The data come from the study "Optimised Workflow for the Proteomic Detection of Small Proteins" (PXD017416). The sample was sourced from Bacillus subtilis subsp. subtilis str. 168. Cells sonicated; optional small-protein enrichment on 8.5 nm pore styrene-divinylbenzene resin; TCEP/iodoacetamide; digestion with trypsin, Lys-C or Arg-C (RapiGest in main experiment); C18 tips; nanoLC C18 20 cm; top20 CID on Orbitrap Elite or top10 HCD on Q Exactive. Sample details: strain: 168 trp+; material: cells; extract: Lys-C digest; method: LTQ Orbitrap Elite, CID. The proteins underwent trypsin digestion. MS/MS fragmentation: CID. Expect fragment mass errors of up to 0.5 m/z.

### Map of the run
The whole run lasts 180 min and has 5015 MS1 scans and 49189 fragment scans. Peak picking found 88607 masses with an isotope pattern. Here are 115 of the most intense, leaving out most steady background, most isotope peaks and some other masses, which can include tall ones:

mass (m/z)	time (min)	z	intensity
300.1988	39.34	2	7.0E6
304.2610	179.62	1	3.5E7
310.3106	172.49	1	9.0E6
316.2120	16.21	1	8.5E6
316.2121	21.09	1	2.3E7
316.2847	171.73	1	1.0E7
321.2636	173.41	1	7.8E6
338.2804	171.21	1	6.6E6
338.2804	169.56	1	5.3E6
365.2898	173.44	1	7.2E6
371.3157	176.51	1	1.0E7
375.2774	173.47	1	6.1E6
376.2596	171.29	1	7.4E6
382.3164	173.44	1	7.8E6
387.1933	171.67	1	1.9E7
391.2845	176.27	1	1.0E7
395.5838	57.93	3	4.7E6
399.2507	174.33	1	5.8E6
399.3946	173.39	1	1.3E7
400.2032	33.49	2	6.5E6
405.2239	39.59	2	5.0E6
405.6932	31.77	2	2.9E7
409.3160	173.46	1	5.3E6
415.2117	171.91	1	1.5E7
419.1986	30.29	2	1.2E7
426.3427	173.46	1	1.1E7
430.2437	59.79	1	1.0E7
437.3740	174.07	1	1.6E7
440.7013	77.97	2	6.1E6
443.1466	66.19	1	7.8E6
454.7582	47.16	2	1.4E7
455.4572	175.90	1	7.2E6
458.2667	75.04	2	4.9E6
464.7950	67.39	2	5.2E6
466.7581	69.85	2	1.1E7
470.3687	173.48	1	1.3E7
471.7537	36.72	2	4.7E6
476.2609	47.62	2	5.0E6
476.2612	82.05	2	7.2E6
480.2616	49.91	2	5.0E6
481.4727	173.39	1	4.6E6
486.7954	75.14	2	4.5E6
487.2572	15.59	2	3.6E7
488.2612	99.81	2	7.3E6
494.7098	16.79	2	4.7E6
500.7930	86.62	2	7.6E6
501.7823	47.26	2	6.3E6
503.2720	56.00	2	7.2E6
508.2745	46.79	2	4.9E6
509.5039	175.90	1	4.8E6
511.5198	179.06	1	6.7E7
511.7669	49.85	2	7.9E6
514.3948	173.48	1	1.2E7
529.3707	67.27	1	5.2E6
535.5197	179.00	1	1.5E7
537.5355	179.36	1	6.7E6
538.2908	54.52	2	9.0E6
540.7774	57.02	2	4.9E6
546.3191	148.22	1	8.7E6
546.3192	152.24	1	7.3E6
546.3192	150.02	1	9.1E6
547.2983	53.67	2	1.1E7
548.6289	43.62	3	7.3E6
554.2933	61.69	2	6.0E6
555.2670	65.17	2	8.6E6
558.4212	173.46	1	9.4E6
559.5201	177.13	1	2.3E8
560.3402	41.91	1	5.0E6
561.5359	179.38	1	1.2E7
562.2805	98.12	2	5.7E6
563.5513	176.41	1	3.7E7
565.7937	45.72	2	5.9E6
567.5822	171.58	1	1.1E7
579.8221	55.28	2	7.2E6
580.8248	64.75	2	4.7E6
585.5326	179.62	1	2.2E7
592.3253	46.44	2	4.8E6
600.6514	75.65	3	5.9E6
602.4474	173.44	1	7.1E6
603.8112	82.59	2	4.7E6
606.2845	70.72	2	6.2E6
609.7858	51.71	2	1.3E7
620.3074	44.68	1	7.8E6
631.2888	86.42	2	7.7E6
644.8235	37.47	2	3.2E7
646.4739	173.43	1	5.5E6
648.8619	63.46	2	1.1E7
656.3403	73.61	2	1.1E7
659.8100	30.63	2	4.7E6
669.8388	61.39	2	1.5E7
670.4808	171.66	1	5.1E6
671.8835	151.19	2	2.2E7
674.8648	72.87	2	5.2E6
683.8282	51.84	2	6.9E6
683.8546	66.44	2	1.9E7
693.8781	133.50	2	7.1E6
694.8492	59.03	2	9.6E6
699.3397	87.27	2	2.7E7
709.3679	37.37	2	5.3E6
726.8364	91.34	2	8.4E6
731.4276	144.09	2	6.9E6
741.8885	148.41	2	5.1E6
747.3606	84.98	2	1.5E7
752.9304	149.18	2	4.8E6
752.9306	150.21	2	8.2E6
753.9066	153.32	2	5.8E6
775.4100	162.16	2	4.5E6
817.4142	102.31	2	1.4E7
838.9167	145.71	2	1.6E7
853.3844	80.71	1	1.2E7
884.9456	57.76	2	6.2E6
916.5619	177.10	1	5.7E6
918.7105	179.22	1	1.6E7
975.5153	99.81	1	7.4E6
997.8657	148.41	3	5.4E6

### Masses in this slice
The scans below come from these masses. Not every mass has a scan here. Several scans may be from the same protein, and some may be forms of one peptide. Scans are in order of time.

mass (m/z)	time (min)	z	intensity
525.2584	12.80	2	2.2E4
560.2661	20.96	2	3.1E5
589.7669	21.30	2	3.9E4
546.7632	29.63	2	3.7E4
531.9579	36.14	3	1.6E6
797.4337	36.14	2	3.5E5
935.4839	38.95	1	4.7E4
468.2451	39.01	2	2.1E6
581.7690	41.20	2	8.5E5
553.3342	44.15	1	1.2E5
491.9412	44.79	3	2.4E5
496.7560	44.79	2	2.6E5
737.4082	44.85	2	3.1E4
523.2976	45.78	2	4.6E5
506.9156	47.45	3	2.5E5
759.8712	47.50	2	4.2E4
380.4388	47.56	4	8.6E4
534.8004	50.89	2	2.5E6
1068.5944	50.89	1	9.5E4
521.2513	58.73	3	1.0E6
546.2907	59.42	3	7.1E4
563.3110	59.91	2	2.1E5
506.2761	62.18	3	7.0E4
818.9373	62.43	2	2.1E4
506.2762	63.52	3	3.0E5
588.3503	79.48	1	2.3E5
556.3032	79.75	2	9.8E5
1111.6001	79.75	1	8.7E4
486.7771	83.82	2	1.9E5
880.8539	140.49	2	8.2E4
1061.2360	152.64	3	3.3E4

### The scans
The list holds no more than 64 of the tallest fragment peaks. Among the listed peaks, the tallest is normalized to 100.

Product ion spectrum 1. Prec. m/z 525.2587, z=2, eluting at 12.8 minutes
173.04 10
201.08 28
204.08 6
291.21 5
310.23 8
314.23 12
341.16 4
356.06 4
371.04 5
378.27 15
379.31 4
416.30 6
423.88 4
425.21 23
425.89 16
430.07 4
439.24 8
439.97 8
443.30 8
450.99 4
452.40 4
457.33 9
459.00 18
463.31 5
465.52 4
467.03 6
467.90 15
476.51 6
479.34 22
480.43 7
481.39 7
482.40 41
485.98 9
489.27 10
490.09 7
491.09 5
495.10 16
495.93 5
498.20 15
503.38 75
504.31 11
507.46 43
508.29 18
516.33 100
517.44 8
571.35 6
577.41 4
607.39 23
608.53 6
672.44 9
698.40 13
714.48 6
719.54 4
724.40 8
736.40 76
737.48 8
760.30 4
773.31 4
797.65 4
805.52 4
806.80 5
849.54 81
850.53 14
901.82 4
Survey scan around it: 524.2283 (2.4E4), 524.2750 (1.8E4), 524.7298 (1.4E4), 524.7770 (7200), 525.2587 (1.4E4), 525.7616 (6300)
Proposed sequence: AEIEQTSSGK
Confidence: 0.99
Protein: DNA gyrase subunit A (gyrA, P05653)
Marked peaks: 173.04 [a2], 201.08 [b2], 204.08 [y2], 291.21 [y3], 314.23 [b3], 378.27 [y4], 379.31 [y4 M+1], 425.21 [b4-H2O or y8²⁺], 443.30 [b4], 479.34 [y5], 480.43 [y5 M+1], 516.33 [p-H2O²⁺], 571.35 [b5], 607.39 [y6], 608.53 [y6 M+1], 672.44 [b6], 736.40 [y7], 737.48 [y7 M+1], 849.54 [y8], 850.53 [y8 M+1]

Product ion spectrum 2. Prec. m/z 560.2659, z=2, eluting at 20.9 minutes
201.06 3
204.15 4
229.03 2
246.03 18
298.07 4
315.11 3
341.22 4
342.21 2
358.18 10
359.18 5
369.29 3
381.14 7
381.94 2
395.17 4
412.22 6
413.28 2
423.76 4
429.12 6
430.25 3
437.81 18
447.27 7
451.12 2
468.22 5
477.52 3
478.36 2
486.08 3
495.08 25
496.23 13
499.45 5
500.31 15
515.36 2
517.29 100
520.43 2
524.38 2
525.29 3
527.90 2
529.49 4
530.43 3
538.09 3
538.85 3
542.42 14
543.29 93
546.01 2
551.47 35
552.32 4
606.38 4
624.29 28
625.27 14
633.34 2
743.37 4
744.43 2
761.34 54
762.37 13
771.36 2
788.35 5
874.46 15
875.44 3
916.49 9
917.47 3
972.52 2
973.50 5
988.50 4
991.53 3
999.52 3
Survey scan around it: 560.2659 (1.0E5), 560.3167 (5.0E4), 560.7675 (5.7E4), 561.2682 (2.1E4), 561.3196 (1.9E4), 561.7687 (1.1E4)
Proposed sequence: MNIHEYQGK
Confidence: 0.99
Protein: Succinate--CoA ligase [ADP-forming] subunit beta (sucC, P80886)
Marked peaks: 204.15 [y2], 229.03 [b2-NH3], 246.03 [b2], 315.11 [y3-NH3], 341.22 [b3-H2O], 359.18 [b3], 381.14 [y6²⁺], 437.81 [y7²⁺], 468.22 [a4], 495.08 [y8²⁺ or y4], 496.23 [b4], 551.47 [p-H2O²⁺], 606.38 [y5-H2O], 624.29 [y5], 743.37 [y6-H2O], 744.43 [y6-H2O M+1], 761.34 [y6], 762.37 [y6 M+1], 771.36 [b6-NH3], 788.35 [b6], 874.46 [y7], 875.44 [y7 M+1], 916.49 [b7], 917.47 [b7 M+1], 973.50 [b8], 988.50 [y8]

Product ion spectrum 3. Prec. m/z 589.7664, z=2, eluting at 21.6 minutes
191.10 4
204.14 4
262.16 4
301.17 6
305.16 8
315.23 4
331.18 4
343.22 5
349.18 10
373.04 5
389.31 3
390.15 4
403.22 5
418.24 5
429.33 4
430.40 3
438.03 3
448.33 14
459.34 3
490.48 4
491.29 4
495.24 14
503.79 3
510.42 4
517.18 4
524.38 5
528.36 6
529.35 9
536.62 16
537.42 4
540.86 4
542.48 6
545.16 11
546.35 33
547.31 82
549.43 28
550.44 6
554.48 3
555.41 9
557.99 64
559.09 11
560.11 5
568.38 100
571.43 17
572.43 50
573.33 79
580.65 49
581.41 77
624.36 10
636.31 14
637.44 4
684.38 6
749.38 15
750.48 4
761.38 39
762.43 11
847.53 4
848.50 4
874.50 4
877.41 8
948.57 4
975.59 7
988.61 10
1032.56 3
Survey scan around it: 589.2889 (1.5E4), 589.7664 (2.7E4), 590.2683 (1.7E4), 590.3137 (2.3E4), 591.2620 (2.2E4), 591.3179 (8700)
Against scan 2, the neutral mass is about 59.00 Da heavier. Shared peaks include scan 2's y2, y5, y6, y7 and y8. Moved by the same mass: scan 2's b2 to 305.16, b3 to 418.24, b4 to 555.41, b6 to 847.53, b7 to 975.59.
Proposed sequence: [+43.0058]-M[+15.9949]NIHEYQGK
Confidence: 0.90
Protein: Succinate--CoA ligase [ADP-forming] subunit beta (sucC, P80886)
Marked peaks: 191.10 [b1], 204.14 [y2], 305.16 [b2], 315.23 [y3-NH3], 390.15 [a3], 418.24 [b3], 495.24 [y4], 555.41 [b4], 580.65 [p-H2O²⁺], 624.36 [y5], 684.38 [b5], 761.38 [y6], 762.43 [y6 M+1], 847.53 [b6], 874.50 [y7], 975.59 [b7], 988.61 [y8], 1032.56 [b8]

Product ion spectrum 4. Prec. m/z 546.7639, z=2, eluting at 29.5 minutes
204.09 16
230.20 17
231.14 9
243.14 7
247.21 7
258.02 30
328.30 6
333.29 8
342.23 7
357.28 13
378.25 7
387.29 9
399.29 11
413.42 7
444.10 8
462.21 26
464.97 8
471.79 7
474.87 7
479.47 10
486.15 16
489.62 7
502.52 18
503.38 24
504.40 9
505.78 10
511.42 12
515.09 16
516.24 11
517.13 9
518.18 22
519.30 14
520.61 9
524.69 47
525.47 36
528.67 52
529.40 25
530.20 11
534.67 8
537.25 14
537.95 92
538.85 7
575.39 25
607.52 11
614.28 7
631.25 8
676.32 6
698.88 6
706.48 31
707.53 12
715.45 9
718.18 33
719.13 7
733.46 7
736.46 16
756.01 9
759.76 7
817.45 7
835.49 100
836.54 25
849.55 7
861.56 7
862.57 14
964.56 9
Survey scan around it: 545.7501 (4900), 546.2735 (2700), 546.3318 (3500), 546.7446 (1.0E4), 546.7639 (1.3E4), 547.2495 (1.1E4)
Against scan 1, this peptide measures about 43.01 Da heavier. Shared peaks include scan 1's y2, y4, y5, y6, y7 and y8. Shifted by that mass: that scan's b3 to 357.28, b4 to 486.15, b5 to 614.28, b6 to 715.45.
Proposed sequence: [+43.0058]-AEIEQTSSGK
Confidence: 0.90
Protein: DNA gyrase subunit A (gyrA, P05653)
Marked peaks: 204.09 [y2], 357.28 [b3], 378.25 [y4], 462.21 [y5-NH3], 479.47 [y5], 486.15 [b4], 537.95 [p-H2O²⁺], 607.52 [y6], 614.28 [b5], 715.45 [b6], 736.46 [y7], 849.55 [y8]

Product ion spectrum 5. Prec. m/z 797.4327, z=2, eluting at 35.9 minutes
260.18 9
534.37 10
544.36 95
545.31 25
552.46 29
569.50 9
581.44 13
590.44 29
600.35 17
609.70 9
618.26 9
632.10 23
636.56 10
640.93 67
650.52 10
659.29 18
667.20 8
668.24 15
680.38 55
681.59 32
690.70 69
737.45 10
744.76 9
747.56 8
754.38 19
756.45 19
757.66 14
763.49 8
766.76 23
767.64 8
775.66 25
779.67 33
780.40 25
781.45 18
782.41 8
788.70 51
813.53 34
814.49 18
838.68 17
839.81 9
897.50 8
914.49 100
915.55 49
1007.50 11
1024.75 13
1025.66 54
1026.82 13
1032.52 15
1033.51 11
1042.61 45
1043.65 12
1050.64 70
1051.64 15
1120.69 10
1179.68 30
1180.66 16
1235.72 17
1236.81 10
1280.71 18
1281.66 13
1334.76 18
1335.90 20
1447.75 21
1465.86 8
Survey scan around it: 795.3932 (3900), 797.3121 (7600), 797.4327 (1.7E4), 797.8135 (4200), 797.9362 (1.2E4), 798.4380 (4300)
Proposed sequence: TLVTHQTGPDGQVIK
Confidence: 0.99
Protein: Succinate--CoA ligase [ADP-forming] subunit beta (sucC, P80886)
Marked peaks: 260.18 [y2], 534.37 [b5-H2O], 544.36 [y5], 545.31 [y5 M+1], 552.46 [b5], 581.44 [y11-H2O²⁺], 590.44 [y11²⁺], 640.93 [y12²⁺], 659.29 [y6], 680.38 [b6], 690.70 [y13²⁺], 756.45 [y7], 763.49 [b7-H2O], 788.70 [p-H2O²⁺], 813.53 [y8], 814.49 [y8 M+1], 897.50 [y9-NH3], 914.49 [y9], 915.55 [y9 M+1], 1032.52 [b10-H2O], 1042.61 [y10], 1043.65 [y10 M+1], 1050.64 [b10], 1051.64 [b10 M+1], 1179.68 [y11], 1180.66 [y11 M+1], 1235.72 [b12], 1236.81 [b12 M+1], 1280.71 [y12], 1281.66 [y12 M+1], 1334.76 [b13], 1447.75 [b14]

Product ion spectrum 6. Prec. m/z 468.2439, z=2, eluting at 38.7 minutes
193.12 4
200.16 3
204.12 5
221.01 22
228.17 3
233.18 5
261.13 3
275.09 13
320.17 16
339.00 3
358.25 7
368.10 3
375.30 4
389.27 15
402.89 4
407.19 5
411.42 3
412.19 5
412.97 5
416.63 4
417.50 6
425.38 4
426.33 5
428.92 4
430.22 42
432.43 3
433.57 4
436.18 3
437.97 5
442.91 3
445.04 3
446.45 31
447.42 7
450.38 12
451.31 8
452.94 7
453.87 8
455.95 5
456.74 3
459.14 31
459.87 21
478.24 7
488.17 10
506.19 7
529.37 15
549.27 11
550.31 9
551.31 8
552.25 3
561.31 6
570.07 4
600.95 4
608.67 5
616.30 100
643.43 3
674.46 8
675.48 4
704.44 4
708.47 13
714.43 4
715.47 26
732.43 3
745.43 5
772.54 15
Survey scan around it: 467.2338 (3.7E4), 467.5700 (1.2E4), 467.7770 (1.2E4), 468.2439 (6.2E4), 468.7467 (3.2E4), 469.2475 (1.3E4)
Proposed sequence: YGVSVPEGK
Confidence: 0.99
Protein: Succinate--CoA ligase [ADP-forming] subunit beta (sucC, P80886)
Marked peaks: 193.12 [a2], 204.12 [y2], 221.01 [b2], 320.17 [b3], 389.27 [b4-H2O], 407.19 [b4], 412.19 [y4-H2O], 430.22 [y4], 459.14 [p-H2O²⁺], 488.17 [b5-H2O], 506.19 [b5], 529.37 [y5], 616.30 [y6], 714.43 [b7-H2O], 715.47 [y7], 732.43 [b7], 772.54 [y8]

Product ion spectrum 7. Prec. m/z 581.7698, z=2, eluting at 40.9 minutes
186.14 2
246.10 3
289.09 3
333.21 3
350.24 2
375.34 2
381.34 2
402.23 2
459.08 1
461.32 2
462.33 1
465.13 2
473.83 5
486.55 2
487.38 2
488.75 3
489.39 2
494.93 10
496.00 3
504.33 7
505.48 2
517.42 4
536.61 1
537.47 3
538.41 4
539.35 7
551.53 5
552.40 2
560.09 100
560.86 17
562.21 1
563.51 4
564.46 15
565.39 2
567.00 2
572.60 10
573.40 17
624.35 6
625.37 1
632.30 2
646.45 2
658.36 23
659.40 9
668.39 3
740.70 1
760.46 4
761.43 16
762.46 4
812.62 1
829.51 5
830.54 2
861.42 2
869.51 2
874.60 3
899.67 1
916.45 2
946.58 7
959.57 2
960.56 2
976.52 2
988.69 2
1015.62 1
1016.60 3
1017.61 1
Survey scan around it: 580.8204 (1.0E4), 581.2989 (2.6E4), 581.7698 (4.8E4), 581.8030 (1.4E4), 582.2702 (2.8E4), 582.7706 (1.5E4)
Relative to scan 3, this peptide measures about 15.99 Da lighter. Recurring here: scan 3's y5, y6 and y7. Shifted by that mass: scan 3's b2 to 289.09, b3 to 402.23, b4 to 539.35, b5 to 668.39, b8 to 1016.60.
Proposed sequence: [+43.0058]-MNIHEYQGK
Confidence: 0.75
Could also be: anything else, probability 0.25
Protein: Succinate--CoA ligase [ADP-forming] subunit beta (sucC, P80886), if the peptide is right
Marked peaks: 289.09 [b2], 381.34 [y6²⁺], 402.23 [b3], 494.93 [y8²⁺], 539.35 [b4], 572.60 [p-H2O²⁺], 624.35 [y5], 625.37 [y5 M+1], 668.39 [b5], 761.43 [y6], 762.46 [y6 M+1], 874.60 [y7], 1016.60 [b8], 1017.61 [b8 M+1]

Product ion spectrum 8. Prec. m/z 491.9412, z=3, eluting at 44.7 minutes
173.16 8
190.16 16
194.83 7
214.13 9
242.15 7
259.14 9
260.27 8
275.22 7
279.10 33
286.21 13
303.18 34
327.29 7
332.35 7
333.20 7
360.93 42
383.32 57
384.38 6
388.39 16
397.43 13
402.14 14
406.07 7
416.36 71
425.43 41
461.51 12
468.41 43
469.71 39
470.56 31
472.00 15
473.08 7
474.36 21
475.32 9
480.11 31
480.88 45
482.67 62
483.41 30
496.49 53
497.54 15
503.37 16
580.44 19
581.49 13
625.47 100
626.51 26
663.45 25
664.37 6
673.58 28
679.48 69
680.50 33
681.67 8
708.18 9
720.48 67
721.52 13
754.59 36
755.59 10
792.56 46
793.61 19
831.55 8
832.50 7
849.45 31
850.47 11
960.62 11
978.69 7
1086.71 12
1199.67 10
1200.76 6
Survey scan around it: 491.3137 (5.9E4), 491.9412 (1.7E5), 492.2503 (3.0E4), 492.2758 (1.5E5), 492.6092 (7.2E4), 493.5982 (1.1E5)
Proposed sequence: RLLIEEGC[+57.0215]DIKK
Confidence: 0.99
Protein: Succinate--CoA ligase [ADP-forming] subunit beta (sucC, P80886)
Marked peaks: 194.83 [y3²⁺], 242.15 [a2], 275.22 [y2], 332.35 [y5²⁺], 360.93 [y6²⁺], 383.32 [b3], 384.38 [b3 M+1], 388.39 [y3], 397.43 [b7-H2O²⁺], 425.43 [y7²⁺], 496.49 [b4], 497.54 [b4 M+1], 503.37 [y4], 625.47 [b5], 626.51 [b5 M+1], 663.45 [y5], 720.48 [y6], 721.52 [y6 M+1], 754.59 [b6], 755.59 [b6 M+1], 831.55 [y7-H2O], 849.45 [y7], 850.47 [y7 M+1], 978.69 [y8], 1086.71 [b9], 1199.67 [b10], 1200.76 [b10 M+1]

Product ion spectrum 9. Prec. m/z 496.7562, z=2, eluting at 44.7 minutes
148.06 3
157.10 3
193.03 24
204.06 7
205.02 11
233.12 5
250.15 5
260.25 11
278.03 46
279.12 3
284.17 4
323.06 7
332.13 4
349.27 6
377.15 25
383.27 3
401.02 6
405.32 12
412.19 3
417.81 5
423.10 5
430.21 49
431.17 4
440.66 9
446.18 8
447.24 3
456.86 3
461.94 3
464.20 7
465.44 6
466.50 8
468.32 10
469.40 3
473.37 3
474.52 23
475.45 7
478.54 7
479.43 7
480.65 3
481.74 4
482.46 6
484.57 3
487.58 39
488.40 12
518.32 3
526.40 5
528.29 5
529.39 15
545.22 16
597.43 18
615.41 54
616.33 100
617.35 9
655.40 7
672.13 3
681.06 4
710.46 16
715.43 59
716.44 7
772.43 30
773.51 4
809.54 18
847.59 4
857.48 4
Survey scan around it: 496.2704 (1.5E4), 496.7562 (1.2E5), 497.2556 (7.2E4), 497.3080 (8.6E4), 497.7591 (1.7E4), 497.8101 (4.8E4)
Against scan 6, the neutral mass is about 57.02 Da heavier. The peaks in common include scan 6's y2, y4, y5, y6, y7 and y8. Shifted by that mass: that scan's b2 to 278.03, b3 to 377.15, b4 to 464.20.
Proposed sequence: [+57.0215]-YGVSVPEGK
Confidence: 0.80
Could also be: anything else, probability 0.20
Protein: Succinate--CoA ligase [ADP-forming] subunit beta (sucC, P80886), if the peptide is right
Marked peaks: 193.03 [a1], 204.06 [y2], 250.15 [a2], 260.25 [b2-H2O], 278.03 [b2], 377.15 [b3], 412.19 [y4-H2O], 430.21 [y4], 431.17 [y4 M+1], 446.18 [b4-H2O], 447.24 [b4-H2O M+1], 464.20 [b4], 487.58 [p-H2O²⁺], 529.39 [y5], 545.22 [b5-H2O], 616.33 [y6], 617.35 [y6 M+1], 715.43 [y7], 716.44 [y7 M+1], 772.43 [y8], 773.51 [y8 M+1]

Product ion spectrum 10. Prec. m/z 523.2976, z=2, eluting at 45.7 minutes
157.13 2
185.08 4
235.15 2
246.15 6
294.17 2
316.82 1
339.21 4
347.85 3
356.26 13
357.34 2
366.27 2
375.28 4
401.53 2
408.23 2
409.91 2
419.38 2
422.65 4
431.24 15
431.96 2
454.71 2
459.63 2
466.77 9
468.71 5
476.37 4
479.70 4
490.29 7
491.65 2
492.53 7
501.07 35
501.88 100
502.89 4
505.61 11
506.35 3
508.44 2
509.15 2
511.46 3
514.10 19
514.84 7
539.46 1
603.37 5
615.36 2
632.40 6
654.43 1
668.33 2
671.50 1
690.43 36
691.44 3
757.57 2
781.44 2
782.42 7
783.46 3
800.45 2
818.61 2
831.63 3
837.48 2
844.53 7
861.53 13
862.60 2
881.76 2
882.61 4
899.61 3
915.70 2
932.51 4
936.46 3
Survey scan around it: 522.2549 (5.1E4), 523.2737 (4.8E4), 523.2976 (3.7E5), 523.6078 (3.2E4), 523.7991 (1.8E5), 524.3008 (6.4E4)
Proposed sequence: IAK[+43.0058]SLDEVK
Confidence: 0.90
Protein: Succinate--CoA ligase [ADP-forming] subunit beta (sucC, P80886)
Marked peaks: 185.08 [b2], 246.15 [y2], 339.21 [b3-NH3], 356.26 [b3], 375.28 [y3], 431.24 [y7²⁺], 466.77 [y8²⁺], 490.29 [y4], 514.10 [p-H2O²⁺], 603.37 [y5], 690.43 [y6], 691.44 [y6 M+1], 782.42 [b7-H2O], 800.45 [b7], 844.53 [y7-NH3], 861.53 [y7], 862.60 [y7 M+1], 899.61 [b8], 932.51 [y8]

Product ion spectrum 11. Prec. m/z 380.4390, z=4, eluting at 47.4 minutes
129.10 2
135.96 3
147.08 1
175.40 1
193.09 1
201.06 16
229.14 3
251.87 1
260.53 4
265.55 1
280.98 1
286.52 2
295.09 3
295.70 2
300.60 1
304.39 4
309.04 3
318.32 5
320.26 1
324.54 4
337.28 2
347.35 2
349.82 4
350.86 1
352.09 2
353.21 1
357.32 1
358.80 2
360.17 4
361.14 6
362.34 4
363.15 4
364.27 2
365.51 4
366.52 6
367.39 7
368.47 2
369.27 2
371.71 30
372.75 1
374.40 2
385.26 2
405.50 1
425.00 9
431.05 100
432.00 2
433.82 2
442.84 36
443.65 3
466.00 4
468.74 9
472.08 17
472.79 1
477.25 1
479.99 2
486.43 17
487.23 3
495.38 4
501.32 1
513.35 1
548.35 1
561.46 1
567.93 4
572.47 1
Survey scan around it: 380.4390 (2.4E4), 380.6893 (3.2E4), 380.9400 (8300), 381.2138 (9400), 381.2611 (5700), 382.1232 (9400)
Proposed sequence: DLRYSGEHEWVK
Confidence: 0.99
Protein: Glycine cleavage system H protein (gcvH, O32174)
Marked peaks: 135.96 [immonium Y], 201.06 [a2], 385.26 [b3], 431.05 [y10³⁺], 442.84 [y7²⁺], 468.74 [y11³⁺], 486.43 [y8²⁺], 567.93 [y9²⁺]

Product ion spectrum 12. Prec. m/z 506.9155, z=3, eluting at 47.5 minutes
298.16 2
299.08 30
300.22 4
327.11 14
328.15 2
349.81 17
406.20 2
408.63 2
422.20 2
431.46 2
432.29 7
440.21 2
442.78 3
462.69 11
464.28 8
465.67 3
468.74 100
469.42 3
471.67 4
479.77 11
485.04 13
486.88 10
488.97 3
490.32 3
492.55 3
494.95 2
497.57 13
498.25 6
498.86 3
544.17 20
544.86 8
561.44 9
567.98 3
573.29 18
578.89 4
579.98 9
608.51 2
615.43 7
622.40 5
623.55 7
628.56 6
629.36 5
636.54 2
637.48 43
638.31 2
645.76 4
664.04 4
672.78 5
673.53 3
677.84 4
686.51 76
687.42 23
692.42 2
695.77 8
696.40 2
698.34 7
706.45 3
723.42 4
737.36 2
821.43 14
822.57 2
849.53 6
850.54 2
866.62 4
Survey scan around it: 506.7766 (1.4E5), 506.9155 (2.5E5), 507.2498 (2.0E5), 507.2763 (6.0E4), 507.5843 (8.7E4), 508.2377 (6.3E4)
Proposed sequence: DLRYSGEHEWVK
Confidence: 0.99
Protein: Glycine cleavage system H protein (gcvH, O32174)
Marked peaks: 349.81 [y5²⁺], 432.29 [y3], 468.74 [y11³⁺], 479.77 [b8²⁺], 544.17 [b9²⁺ or y4-NH3], 561.44 [y4], 637.48 [b10²⁺], 686.51 [b11²⁺], 692.42 [b6], 698.34 [y5], 821.43 [b7], 822.57 [b7 M+1]

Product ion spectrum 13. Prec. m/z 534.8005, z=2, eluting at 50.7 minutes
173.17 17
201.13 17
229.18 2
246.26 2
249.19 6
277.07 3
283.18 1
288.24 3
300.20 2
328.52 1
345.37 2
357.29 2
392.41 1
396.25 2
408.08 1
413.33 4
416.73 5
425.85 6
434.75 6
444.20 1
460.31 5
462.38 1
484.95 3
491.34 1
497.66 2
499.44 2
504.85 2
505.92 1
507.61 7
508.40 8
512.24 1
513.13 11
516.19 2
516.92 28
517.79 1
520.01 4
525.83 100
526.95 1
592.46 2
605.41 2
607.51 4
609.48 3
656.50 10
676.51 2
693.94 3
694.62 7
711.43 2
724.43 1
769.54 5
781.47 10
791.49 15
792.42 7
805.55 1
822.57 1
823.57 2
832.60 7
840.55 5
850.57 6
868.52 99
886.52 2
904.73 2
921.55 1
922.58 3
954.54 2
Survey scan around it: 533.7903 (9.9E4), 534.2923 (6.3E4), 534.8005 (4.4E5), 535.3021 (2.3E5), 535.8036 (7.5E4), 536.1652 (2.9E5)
Proposed sequence: SLSSSVYVVK
Confidence: 0.99
Protein: Succinate--CoA ligase [ADP-forming] subunit beta (sucC, P80886)
Marked peaks: 173.17 [a2], 201.13 [b2], 288.24 [b3], 345.37 [y3], 357.29 [b4-H2O], 434.75 [y8²⁺], 508.40 [y4], 525.83 [p-H2O²⁺], 607.51 [y5], 676.51 [y6-H2O], 781.47 [y7], 850.57 [y8-H2O], 868.52 [y8], 922.58 [b9]

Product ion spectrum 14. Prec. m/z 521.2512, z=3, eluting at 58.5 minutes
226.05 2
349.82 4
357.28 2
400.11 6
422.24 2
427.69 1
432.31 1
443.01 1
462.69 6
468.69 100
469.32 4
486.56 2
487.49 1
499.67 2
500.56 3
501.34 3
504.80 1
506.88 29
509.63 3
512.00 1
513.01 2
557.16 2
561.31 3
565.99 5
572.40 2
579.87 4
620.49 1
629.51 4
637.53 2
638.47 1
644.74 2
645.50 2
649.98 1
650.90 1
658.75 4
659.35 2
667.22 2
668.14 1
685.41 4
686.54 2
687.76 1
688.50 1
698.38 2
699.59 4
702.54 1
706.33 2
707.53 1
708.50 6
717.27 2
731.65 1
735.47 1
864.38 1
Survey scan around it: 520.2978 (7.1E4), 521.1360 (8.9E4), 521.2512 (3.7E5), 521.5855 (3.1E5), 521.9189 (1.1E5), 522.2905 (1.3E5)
Against scan 12, the neutral mass is about 43.01 Da heavier. The peaks in common include scan 12's y4, y5, y5²⁺ and y11³⁺. Shifted by that mass, divided by the ion's charge: that scan's b10²⁺ to 658.75, b11²⁺ to 708.50.
Proposed sequence: [+43.0058]-DLRYSGEHEWVK
Confidence: 0.80
Could also be: anything else, probability 0.20
Protein: Glycine cleavage system H protein (gcvH, O32174), if the peptide is right
Marked peaks: 349.82 [y5²⁺], 468.69 [y11³⁺], 561.31 [y4], 565.99 [b9²⁺], 658.75 [b10²⁺], 698.38 [y5], 708.50 [b11²⁺]

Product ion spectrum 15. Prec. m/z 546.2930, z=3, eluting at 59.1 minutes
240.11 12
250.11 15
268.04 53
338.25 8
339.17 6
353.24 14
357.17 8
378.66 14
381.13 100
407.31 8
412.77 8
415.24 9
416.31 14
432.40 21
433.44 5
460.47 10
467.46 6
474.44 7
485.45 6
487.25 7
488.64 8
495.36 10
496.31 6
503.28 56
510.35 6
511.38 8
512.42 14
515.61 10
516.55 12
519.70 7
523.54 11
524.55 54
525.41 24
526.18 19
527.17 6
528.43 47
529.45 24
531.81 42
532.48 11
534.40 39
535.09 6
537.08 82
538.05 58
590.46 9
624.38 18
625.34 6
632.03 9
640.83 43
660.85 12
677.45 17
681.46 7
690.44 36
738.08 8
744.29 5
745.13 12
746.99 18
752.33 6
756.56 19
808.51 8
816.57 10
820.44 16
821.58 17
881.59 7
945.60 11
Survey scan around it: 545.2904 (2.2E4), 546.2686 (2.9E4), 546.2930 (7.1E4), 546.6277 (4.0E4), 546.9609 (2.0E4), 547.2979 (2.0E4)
Compared with scan 5, this peptide measures about 43.01 Da heavier. The peaks in common include scan 5's y7, y11²⁺, y12²⁺ and y13²⁺.
Proposed sequence: [+43.0058]-TLVTHQTGPDGQVIK
Confidence: 0.85
Could also be: anything else, probability 0.15
Protein: Succinate--CoA ligase [ADP-forming] subunit beta (sucC, P80886)
Marked peaks: 240.11 [b2-H2O], 357.17 [b3], 378.66 [y7²⁺], 407.31 [y8²⁺], 412.77 [b7²⁺], 432.40 [b8-H2O²⁺], 487.25 [y4], 590.46 [y11²⁺], 640.83 [y12²⁺], 690.44 [y13²⁺], 746.99 [y14²⁺], 756.56 [y7], 881.59 [b8]

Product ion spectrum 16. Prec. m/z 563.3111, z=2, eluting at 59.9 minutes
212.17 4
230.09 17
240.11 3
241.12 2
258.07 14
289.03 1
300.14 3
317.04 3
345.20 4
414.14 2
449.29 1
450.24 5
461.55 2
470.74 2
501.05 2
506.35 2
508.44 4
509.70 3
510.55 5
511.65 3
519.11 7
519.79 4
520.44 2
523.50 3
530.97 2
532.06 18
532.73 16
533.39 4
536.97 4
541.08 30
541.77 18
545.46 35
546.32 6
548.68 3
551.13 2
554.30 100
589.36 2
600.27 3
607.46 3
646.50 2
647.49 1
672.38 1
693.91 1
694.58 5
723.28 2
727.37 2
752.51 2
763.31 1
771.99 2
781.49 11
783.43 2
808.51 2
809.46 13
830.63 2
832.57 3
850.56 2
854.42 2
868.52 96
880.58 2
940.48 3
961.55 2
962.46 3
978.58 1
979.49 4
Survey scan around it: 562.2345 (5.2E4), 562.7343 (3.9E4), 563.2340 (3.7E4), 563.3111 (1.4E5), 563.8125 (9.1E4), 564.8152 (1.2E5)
Proposed sequence: [+57.0215]-SLSSSVYVVK
Confidence: 0.40
Could also be: anything else, probability 0.60
Protein: Succinate--CoA ligase [ADP-forming] subunit beta (sucC, P80886), if the peptide is right
Marked peaks: 230.09 [a2], 240.11 [b2-H2O], 258.07 [b2], 414.14 [b4-H2O], 508.44 [y4], 519.11 [b5], 554.30 [p-H2O²⁺], 600.27 [b6-H2O], 607.46 [y5], 694.58 [y6], 781.49 [y7 or b7], 850.56 [y8-H2O], 868.52 [y8], 880.58 [b8], 961.55 [b9-H2O], 979.49 [b9]

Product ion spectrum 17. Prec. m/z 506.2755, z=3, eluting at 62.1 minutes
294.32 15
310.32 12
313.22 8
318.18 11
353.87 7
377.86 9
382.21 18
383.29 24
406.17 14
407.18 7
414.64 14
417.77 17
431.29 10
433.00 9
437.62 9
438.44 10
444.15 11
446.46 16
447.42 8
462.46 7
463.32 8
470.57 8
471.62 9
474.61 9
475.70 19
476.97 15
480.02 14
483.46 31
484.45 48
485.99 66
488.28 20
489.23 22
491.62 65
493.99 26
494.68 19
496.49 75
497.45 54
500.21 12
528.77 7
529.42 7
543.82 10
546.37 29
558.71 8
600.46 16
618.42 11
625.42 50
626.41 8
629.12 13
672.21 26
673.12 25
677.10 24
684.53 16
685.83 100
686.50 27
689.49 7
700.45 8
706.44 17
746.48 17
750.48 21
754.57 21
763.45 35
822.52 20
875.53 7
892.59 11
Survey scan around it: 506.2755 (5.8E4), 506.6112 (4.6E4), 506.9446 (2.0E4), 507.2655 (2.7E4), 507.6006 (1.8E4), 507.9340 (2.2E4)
Relative to scan 8, this peptide measures about 43.00 Da heavier. Recurring here: scan 8's b3, b4, b5 and b6. Moved by the same mass, divided by the ion's charge: scan 8's y2 to 318.18, y3 to 431.29, y4 to 546.37, y5 to 706.44, y5²⁺ to 353.87.
Proposed sequence: RLLIEEGC[+57.0215]DIK[+43.0058]K
Confidence: 0.90
Protein: Succinate--CoA ligase [ADP-forming] subunit beta (sucC, P80886)
Marked peaks: 313.22 [b5²⁺], 318.18 [y2], 353.87 [y5²⁺], 377.86 [b6²⁺], 382.21 [y6²⁺], 383.29 [b3], 431.29 [y3], 496.49 [b4], 529.42 [y4-NH3], 543.82 [b9²⁺], 546.37 [y4], 600.46 [b10²⁺], 625.42 [b5], 626.41 [b5 M+1], 677.10 [b11-H2O²⁺], 685.83 [b11²⁺], 689.49 [y5-NH3], 706.44 [y5], 754.57 [b6], 763.45 [y6], 875.53 [y7-NH3]

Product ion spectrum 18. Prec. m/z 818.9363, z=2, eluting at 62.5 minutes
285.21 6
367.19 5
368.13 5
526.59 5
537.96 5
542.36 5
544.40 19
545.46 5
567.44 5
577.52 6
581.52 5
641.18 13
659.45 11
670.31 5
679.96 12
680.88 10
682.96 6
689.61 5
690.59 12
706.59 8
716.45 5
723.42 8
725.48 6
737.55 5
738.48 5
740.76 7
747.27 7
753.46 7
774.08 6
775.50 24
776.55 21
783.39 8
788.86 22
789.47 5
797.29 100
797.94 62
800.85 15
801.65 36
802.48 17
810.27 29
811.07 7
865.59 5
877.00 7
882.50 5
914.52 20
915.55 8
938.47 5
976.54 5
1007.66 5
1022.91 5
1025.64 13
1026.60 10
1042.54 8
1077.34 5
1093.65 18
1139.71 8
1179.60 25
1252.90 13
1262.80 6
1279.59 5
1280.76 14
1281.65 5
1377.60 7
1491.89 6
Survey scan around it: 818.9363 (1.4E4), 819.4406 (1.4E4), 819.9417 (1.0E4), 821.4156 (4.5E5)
Relative to scan 5, the neutral mass is about 43.01 Da heavier. Shared peaks include that scan's y5, y6, y9, y10, y11, y12, y12²⁺ and y13²⁺. Shifted by that mass: that scan's b6 to 723.42, b10 to 1093.65, b13 to 1377.60.
Proposed sequence: [+43.0058]-TLVTHQTGPDGQVIK
Confidence: 0.85
Could also be: anything else, probability 0.15
Protein: Succinate--CoA ligase [ADP-forming] subunit beta (sucC, P80886)
Marked peaks: 544.40 [y5], 545.46 [y5 M+1], 567.44 [a5], 641.18 [y12²⁺], 659.45 [y6], 690.59 [y13²⁺], 723.42 [b6], 738.48 [y7-H2O], 810.27 [p-H2O²⁺], 914.52 [y9], 915.55 [y9 M+1], 1025.64 [y10-NH3], 1026.60 [y10-NH3 M+1], 1042.54 [y10], 1093.65 [b10], 1179.60 [y11], 1262.80 [y12-H2O], 1280.76 [y12], 1281.65 [y12 M+1], 1377.60 [b13]

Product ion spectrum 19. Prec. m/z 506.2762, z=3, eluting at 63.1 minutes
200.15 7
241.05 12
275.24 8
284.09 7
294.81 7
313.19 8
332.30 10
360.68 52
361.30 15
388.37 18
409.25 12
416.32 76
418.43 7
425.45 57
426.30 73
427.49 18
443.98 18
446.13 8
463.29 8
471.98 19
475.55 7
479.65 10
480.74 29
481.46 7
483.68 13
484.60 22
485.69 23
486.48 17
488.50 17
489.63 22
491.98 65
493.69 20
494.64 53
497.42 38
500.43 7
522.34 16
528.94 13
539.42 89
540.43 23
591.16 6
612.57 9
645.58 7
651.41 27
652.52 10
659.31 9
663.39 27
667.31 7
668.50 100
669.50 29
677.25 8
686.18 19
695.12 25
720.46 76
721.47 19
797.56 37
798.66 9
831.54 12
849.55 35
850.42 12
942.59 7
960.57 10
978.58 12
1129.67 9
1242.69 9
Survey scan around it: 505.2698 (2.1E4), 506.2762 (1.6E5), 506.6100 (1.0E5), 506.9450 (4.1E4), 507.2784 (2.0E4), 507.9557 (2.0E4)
Compared with scan 8, this peptide measures about 43.01 Da heavier. The peaks in common include that scan's y3, y5, y5²⁺, y6, y6²⁺, y7, y7²⁺ and y8. Shifted by that mass: scan 8's b3 to 426.30, b4 to 539.42, b5 to 668.50, b6 to 797.56, b9 to 1129.67.
Proposed sequence: [+43.0058]-RLLIEEGC[+57.0215]DIKK
Confidence: 0.90
Protein: Succinate--CoA ligase [ADP-forming] subunit beta (sucC, P80886)
Marked peaks: 200.15 [b1], 241.05 [y6³⁺], 275.24 [y2], 284.09 [y7³⁺], 313.19 [b2], 332.30 [y5²⁺], 360.68 [y6²⁺], 388.37 [y3], 409.25 [b3-NH3], 416.32 [y7-H2O²⁺], 425.45 [y7²⁺], 426.30 [b3], 427.49 [b3 M+1], 500.43 [p-H2O³⁺], 522.34 [b4-NH3], 539.42 [b4], 540.43 [b4 M+1], 651.41 [b5-NH3], 652.52 [b5-NH3 M+1], 659.31 [y11²⁺], 663.39 [y5], 668.50 [b5], 669.50 [b5 M+1], 686.18 [b11²⁺], 720.46 [y6], 721.47 [y6 M+1], 797.56 [b6], 798.66 [b6 M+1], 849.55 [y7], 850.42 [y7 M+1], 960.57 [y8-H2O], 978.58 [y8], 1129.67 [b9], 1242.69 [b10]

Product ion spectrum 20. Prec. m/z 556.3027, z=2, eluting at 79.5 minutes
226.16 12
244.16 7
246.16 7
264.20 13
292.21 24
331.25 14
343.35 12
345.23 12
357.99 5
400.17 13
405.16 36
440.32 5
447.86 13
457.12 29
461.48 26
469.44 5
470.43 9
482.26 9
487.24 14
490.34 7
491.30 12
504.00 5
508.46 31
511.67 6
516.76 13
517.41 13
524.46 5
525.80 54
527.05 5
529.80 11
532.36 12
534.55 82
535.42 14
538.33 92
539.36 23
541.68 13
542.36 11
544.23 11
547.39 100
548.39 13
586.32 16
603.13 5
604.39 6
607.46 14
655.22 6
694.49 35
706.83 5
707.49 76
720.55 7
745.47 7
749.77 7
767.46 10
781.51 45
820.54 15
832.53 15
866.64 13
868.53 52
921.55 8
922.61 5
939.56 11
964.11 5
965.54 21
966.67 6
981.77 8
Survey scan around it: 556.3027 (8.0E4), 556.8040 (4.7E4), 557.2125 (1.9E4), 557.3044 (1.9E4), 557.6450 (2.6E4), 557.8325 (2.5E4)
Compared with scan 13, this peptide measures about 43.00 Da heavier. Recurring here: scan 13's y3, y4, y5, y7 and y8. Shifted by that mass: that scan's b2 to 244.16, b3 to 331.25, b9 to 965.54.
Proposed sequence: [+43.0058]-SLSSSVYVVK
Confidence: 0.85
Could also be: anything else, probability 0.15
Protein: Succinate--CoA ligase [ADP-forming] subunit beta (sucC, P80886)
Marked peaks: 226.16 [b2-H2O], 244.16 [b2], 246.16 [y2], 331.25 [b3], 345.23 [y3], 400.17 [b4-H2O], 487.24 [b5-H2O], 490.34 [y4-H2O], 491.30 [y4-NH3 or y9²⁺], 508.46 [y4], 547.39 [p-H2O²⁺], 586.32 [b6-H2O], 604.39 [b6], 607.46 [y5], 694.49 [y6], 767.46 [b7], 781.51 [y7], 866.64 [b8], 868.53 [y8], 965.54 [b9], 966.67 [b9 M+1], 981.77 [y9]

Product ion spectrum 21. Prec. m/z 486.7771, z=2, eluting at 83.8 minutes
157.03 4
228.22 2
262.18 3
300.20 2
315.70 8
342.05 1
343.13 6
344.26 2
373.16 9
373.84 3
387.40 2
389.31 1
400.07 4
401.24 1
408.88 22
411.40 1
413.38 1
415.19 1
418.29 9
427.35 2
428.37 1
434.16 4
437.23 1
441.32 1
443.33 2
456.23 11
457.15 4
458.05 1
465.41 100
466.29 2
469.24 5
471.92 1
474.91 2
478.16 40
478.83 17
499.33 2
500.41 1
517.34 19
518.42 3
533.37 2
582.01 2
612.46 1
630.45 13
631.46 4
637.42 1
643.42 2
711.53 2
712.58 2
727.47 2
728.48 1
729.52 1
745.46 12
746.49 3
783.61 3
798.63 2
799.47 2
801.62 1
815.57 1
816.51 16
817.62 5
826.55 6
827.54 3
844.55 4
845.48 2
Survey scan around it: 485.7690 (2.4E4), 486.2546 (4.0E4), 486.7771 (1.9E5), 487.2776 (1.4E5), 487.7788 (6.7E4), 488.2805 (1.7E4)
Proposed sequence: [+43.0058]-IADLVRDK
Confidence: 0.85
Could also be: anything else, probability 0.15
Protein: DNA gyrase subunit A (gyrA, P05653)
Marked peaks: 157.03 [b1], 262.18 [y2], 315.70 [y5²⁺], 343.13 [b3], 373.16 [y6²⁺], 408.88 [y7²⁺], 418.29 [y3], 456.23 [b4], 457.15 [b4 M+1], 478.16 [p-H2O²⁺], 499.33 [y4-H2O], 517.34 [y4], 518.42 [y4 M+1], 630.45 [y5], 631.46 [y5 M+1], 711.53 [b6], 727.47 [y6-H2O], 745.46 [y6], 746.49 [y6 M+1], 799.47 [y7-NH3], 816.51 [y7], 817.62 [y7 M+1], 826.55 [b7], 827.54 [b7 M+1]

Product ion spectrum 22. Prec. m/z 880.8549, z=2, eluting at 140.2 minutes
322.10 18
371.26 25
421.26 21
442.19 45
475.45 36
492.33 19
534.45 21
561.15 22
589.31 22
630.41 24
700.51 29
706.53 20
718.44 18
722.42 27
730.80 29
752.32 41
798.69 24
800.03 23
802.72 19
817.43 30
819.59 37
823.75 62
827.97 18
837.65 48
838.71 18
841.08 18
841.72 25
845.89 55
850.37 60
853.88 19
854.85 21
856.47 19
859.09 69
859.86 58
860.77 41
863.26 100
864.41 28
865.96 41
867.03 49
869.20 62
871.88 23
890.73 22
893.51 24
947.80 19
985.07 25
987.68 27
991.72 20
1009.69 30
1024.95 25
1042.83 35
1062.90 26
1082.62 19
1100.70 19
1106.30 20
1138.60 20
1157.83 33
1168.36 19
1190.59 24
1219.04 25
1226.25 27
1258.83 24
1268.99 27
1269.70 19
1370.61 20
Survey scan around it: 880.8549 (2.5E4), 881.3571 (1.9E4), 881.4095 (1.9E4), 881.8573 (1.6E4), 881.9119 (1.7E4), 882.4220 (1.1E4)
Proposed sequence: [+43.0058]-LMTAEQYEEMTQED
Confidence: 0.30
Could also be: anything else, probability 0.70
Protein: Glycine cleavage system H protein (gcvH, O32174), if the peptide is right
Marked peaks: 371.26 [b3-H2O], 442.19 [b4-H2O], 492.33 [y4], 561.15 [a5], 589.31 [b5], 752.32 [y6], 871.88 [p-H2O²⁺], 1138.60 [b9], 1269.70 [b10], 1370.61 [b11]

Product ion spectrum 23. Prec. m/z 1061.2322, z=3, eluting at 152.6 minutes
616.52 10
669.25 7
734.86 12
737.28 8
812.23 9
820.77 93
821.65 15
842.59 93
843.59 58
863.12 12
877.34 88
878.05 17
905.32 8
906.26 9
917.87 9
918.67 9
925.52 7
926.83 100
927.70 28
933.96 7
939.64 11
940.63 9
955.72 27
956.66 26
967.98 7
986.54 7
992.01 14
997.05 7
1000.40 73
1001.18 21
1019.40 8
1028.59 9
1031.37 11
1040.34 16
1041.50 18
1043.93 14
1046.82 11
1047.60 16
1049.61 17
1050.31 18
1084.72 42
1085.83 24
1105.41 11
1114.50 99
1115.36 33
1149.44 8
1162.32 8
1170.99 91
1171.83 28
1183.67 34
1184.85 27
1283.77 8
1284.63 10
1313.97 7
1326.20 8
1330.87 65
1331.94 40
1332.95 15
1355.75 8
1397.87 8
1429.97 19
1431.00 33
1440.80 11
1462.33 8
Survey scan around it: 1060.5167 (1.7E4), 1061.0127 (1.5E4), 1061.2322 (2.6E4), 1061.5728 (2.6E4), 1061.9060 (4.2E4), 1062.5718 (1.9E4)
Proposed sequence: no reliable match

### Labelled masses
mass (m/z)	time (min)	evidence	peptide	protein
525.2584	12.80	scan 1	AEIEQTSSGK	gyrA
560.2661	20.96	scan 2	MNIHEYQGK	sucC
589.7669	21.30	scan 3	[+43.0058]-M[+15.9949]NIHEYQGK	sucC
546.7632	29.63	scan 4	[+43.0058]-AEIEQTSSGK	gyrA
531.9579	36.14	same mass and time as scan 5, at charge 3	TLVTHQTGPDGQVIK	sucC
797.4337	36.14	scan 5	TLVTHQTGPDGQVIK	sucC
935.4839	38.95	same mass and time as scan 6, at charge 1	YGVSVPEGK	sucC
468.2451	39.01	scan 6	YGVSVPEGK	sucC
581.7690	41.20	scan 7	[+43.0058]-MNIHEYQGK (uncertain)	sucC, if the peptide is right
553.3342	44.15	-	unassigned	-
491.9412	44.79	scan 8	RLLIEEGC[+57.0215]DIKK	sucC
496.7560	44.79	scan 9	[+57.0215]-YGVSVPEGK (uncertain)	sucC, if the peptide is right
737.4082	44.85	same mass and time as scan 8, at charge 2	RLLIEEGC[+57.0215]DIKK	sucC
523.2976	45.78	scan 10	IAK[+43.0058]SLDEVK	sucC
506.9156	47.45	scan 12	DLRYSGEHEWVK	gcvH
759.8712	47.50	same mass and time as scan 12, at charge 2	DLRYSGEHEWVK	gcvH
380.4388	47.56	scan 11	DLRYSGEHEWVK	gcvH
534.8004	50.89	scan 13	SLSSSVYVVK	sucC
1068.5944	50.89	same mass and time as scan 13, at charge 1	SLSSSVYVVK	sucC
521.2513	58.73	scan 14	[+43.0058]-DLRYSGEHEWVK (uncertain)	gcvH, if the peptide is right
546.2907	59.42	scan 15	[+43.0058]-TLVTHQTGPDGQVIK	sucC
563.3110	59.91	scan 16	[+57.0215]-SLSSSVYVVK (only a guess)	sucC, if the peptide is right
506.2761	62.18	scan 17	RLLIEEGC[+57.0215]DIK[+43.0058]K	sucC
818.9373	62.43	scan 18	[+43.0058]-TLVTHQTGPDGQVIK	sucC
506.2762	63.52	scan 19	[+43.0058]-RLLIEEGC[+57.0215]DIKK	sucC
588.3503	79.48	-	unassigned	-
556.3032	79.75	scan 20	[+43.0058]-SLSSSVYVVK	sucC
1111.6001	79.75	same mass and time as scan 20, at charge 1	[+43.0058]-SLSSSVYVVK	sucC
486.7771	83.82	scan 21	[+43.0058]-IADLVRDK	gyrA
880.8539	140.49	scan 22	[+43.0058]-LMTAEQYEEMTQED (only a guess)	gcvH, if the peptide is right
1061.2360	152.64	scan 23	unassigned	-

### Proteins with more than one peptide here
- Scans 1, 4 and 21: 2 peptides of DNA gyrase subunit A (gyrA, P05653). These scans cover residues 247-256 and 277-284 of its 821 residues.
- Scans 2, 3, 5, 6, 8, 10, 13, 15, 17, 18, 19 and 20: 6 peptides of Succinate--CoA ligase [ADP-forming] subunit beta (sucC, P80886). These scans cover residues 1-9, 15-23, 37-46, 62-70 and 80-106 of its 385 residues. Scans 7, 9 and 16 may belong here too.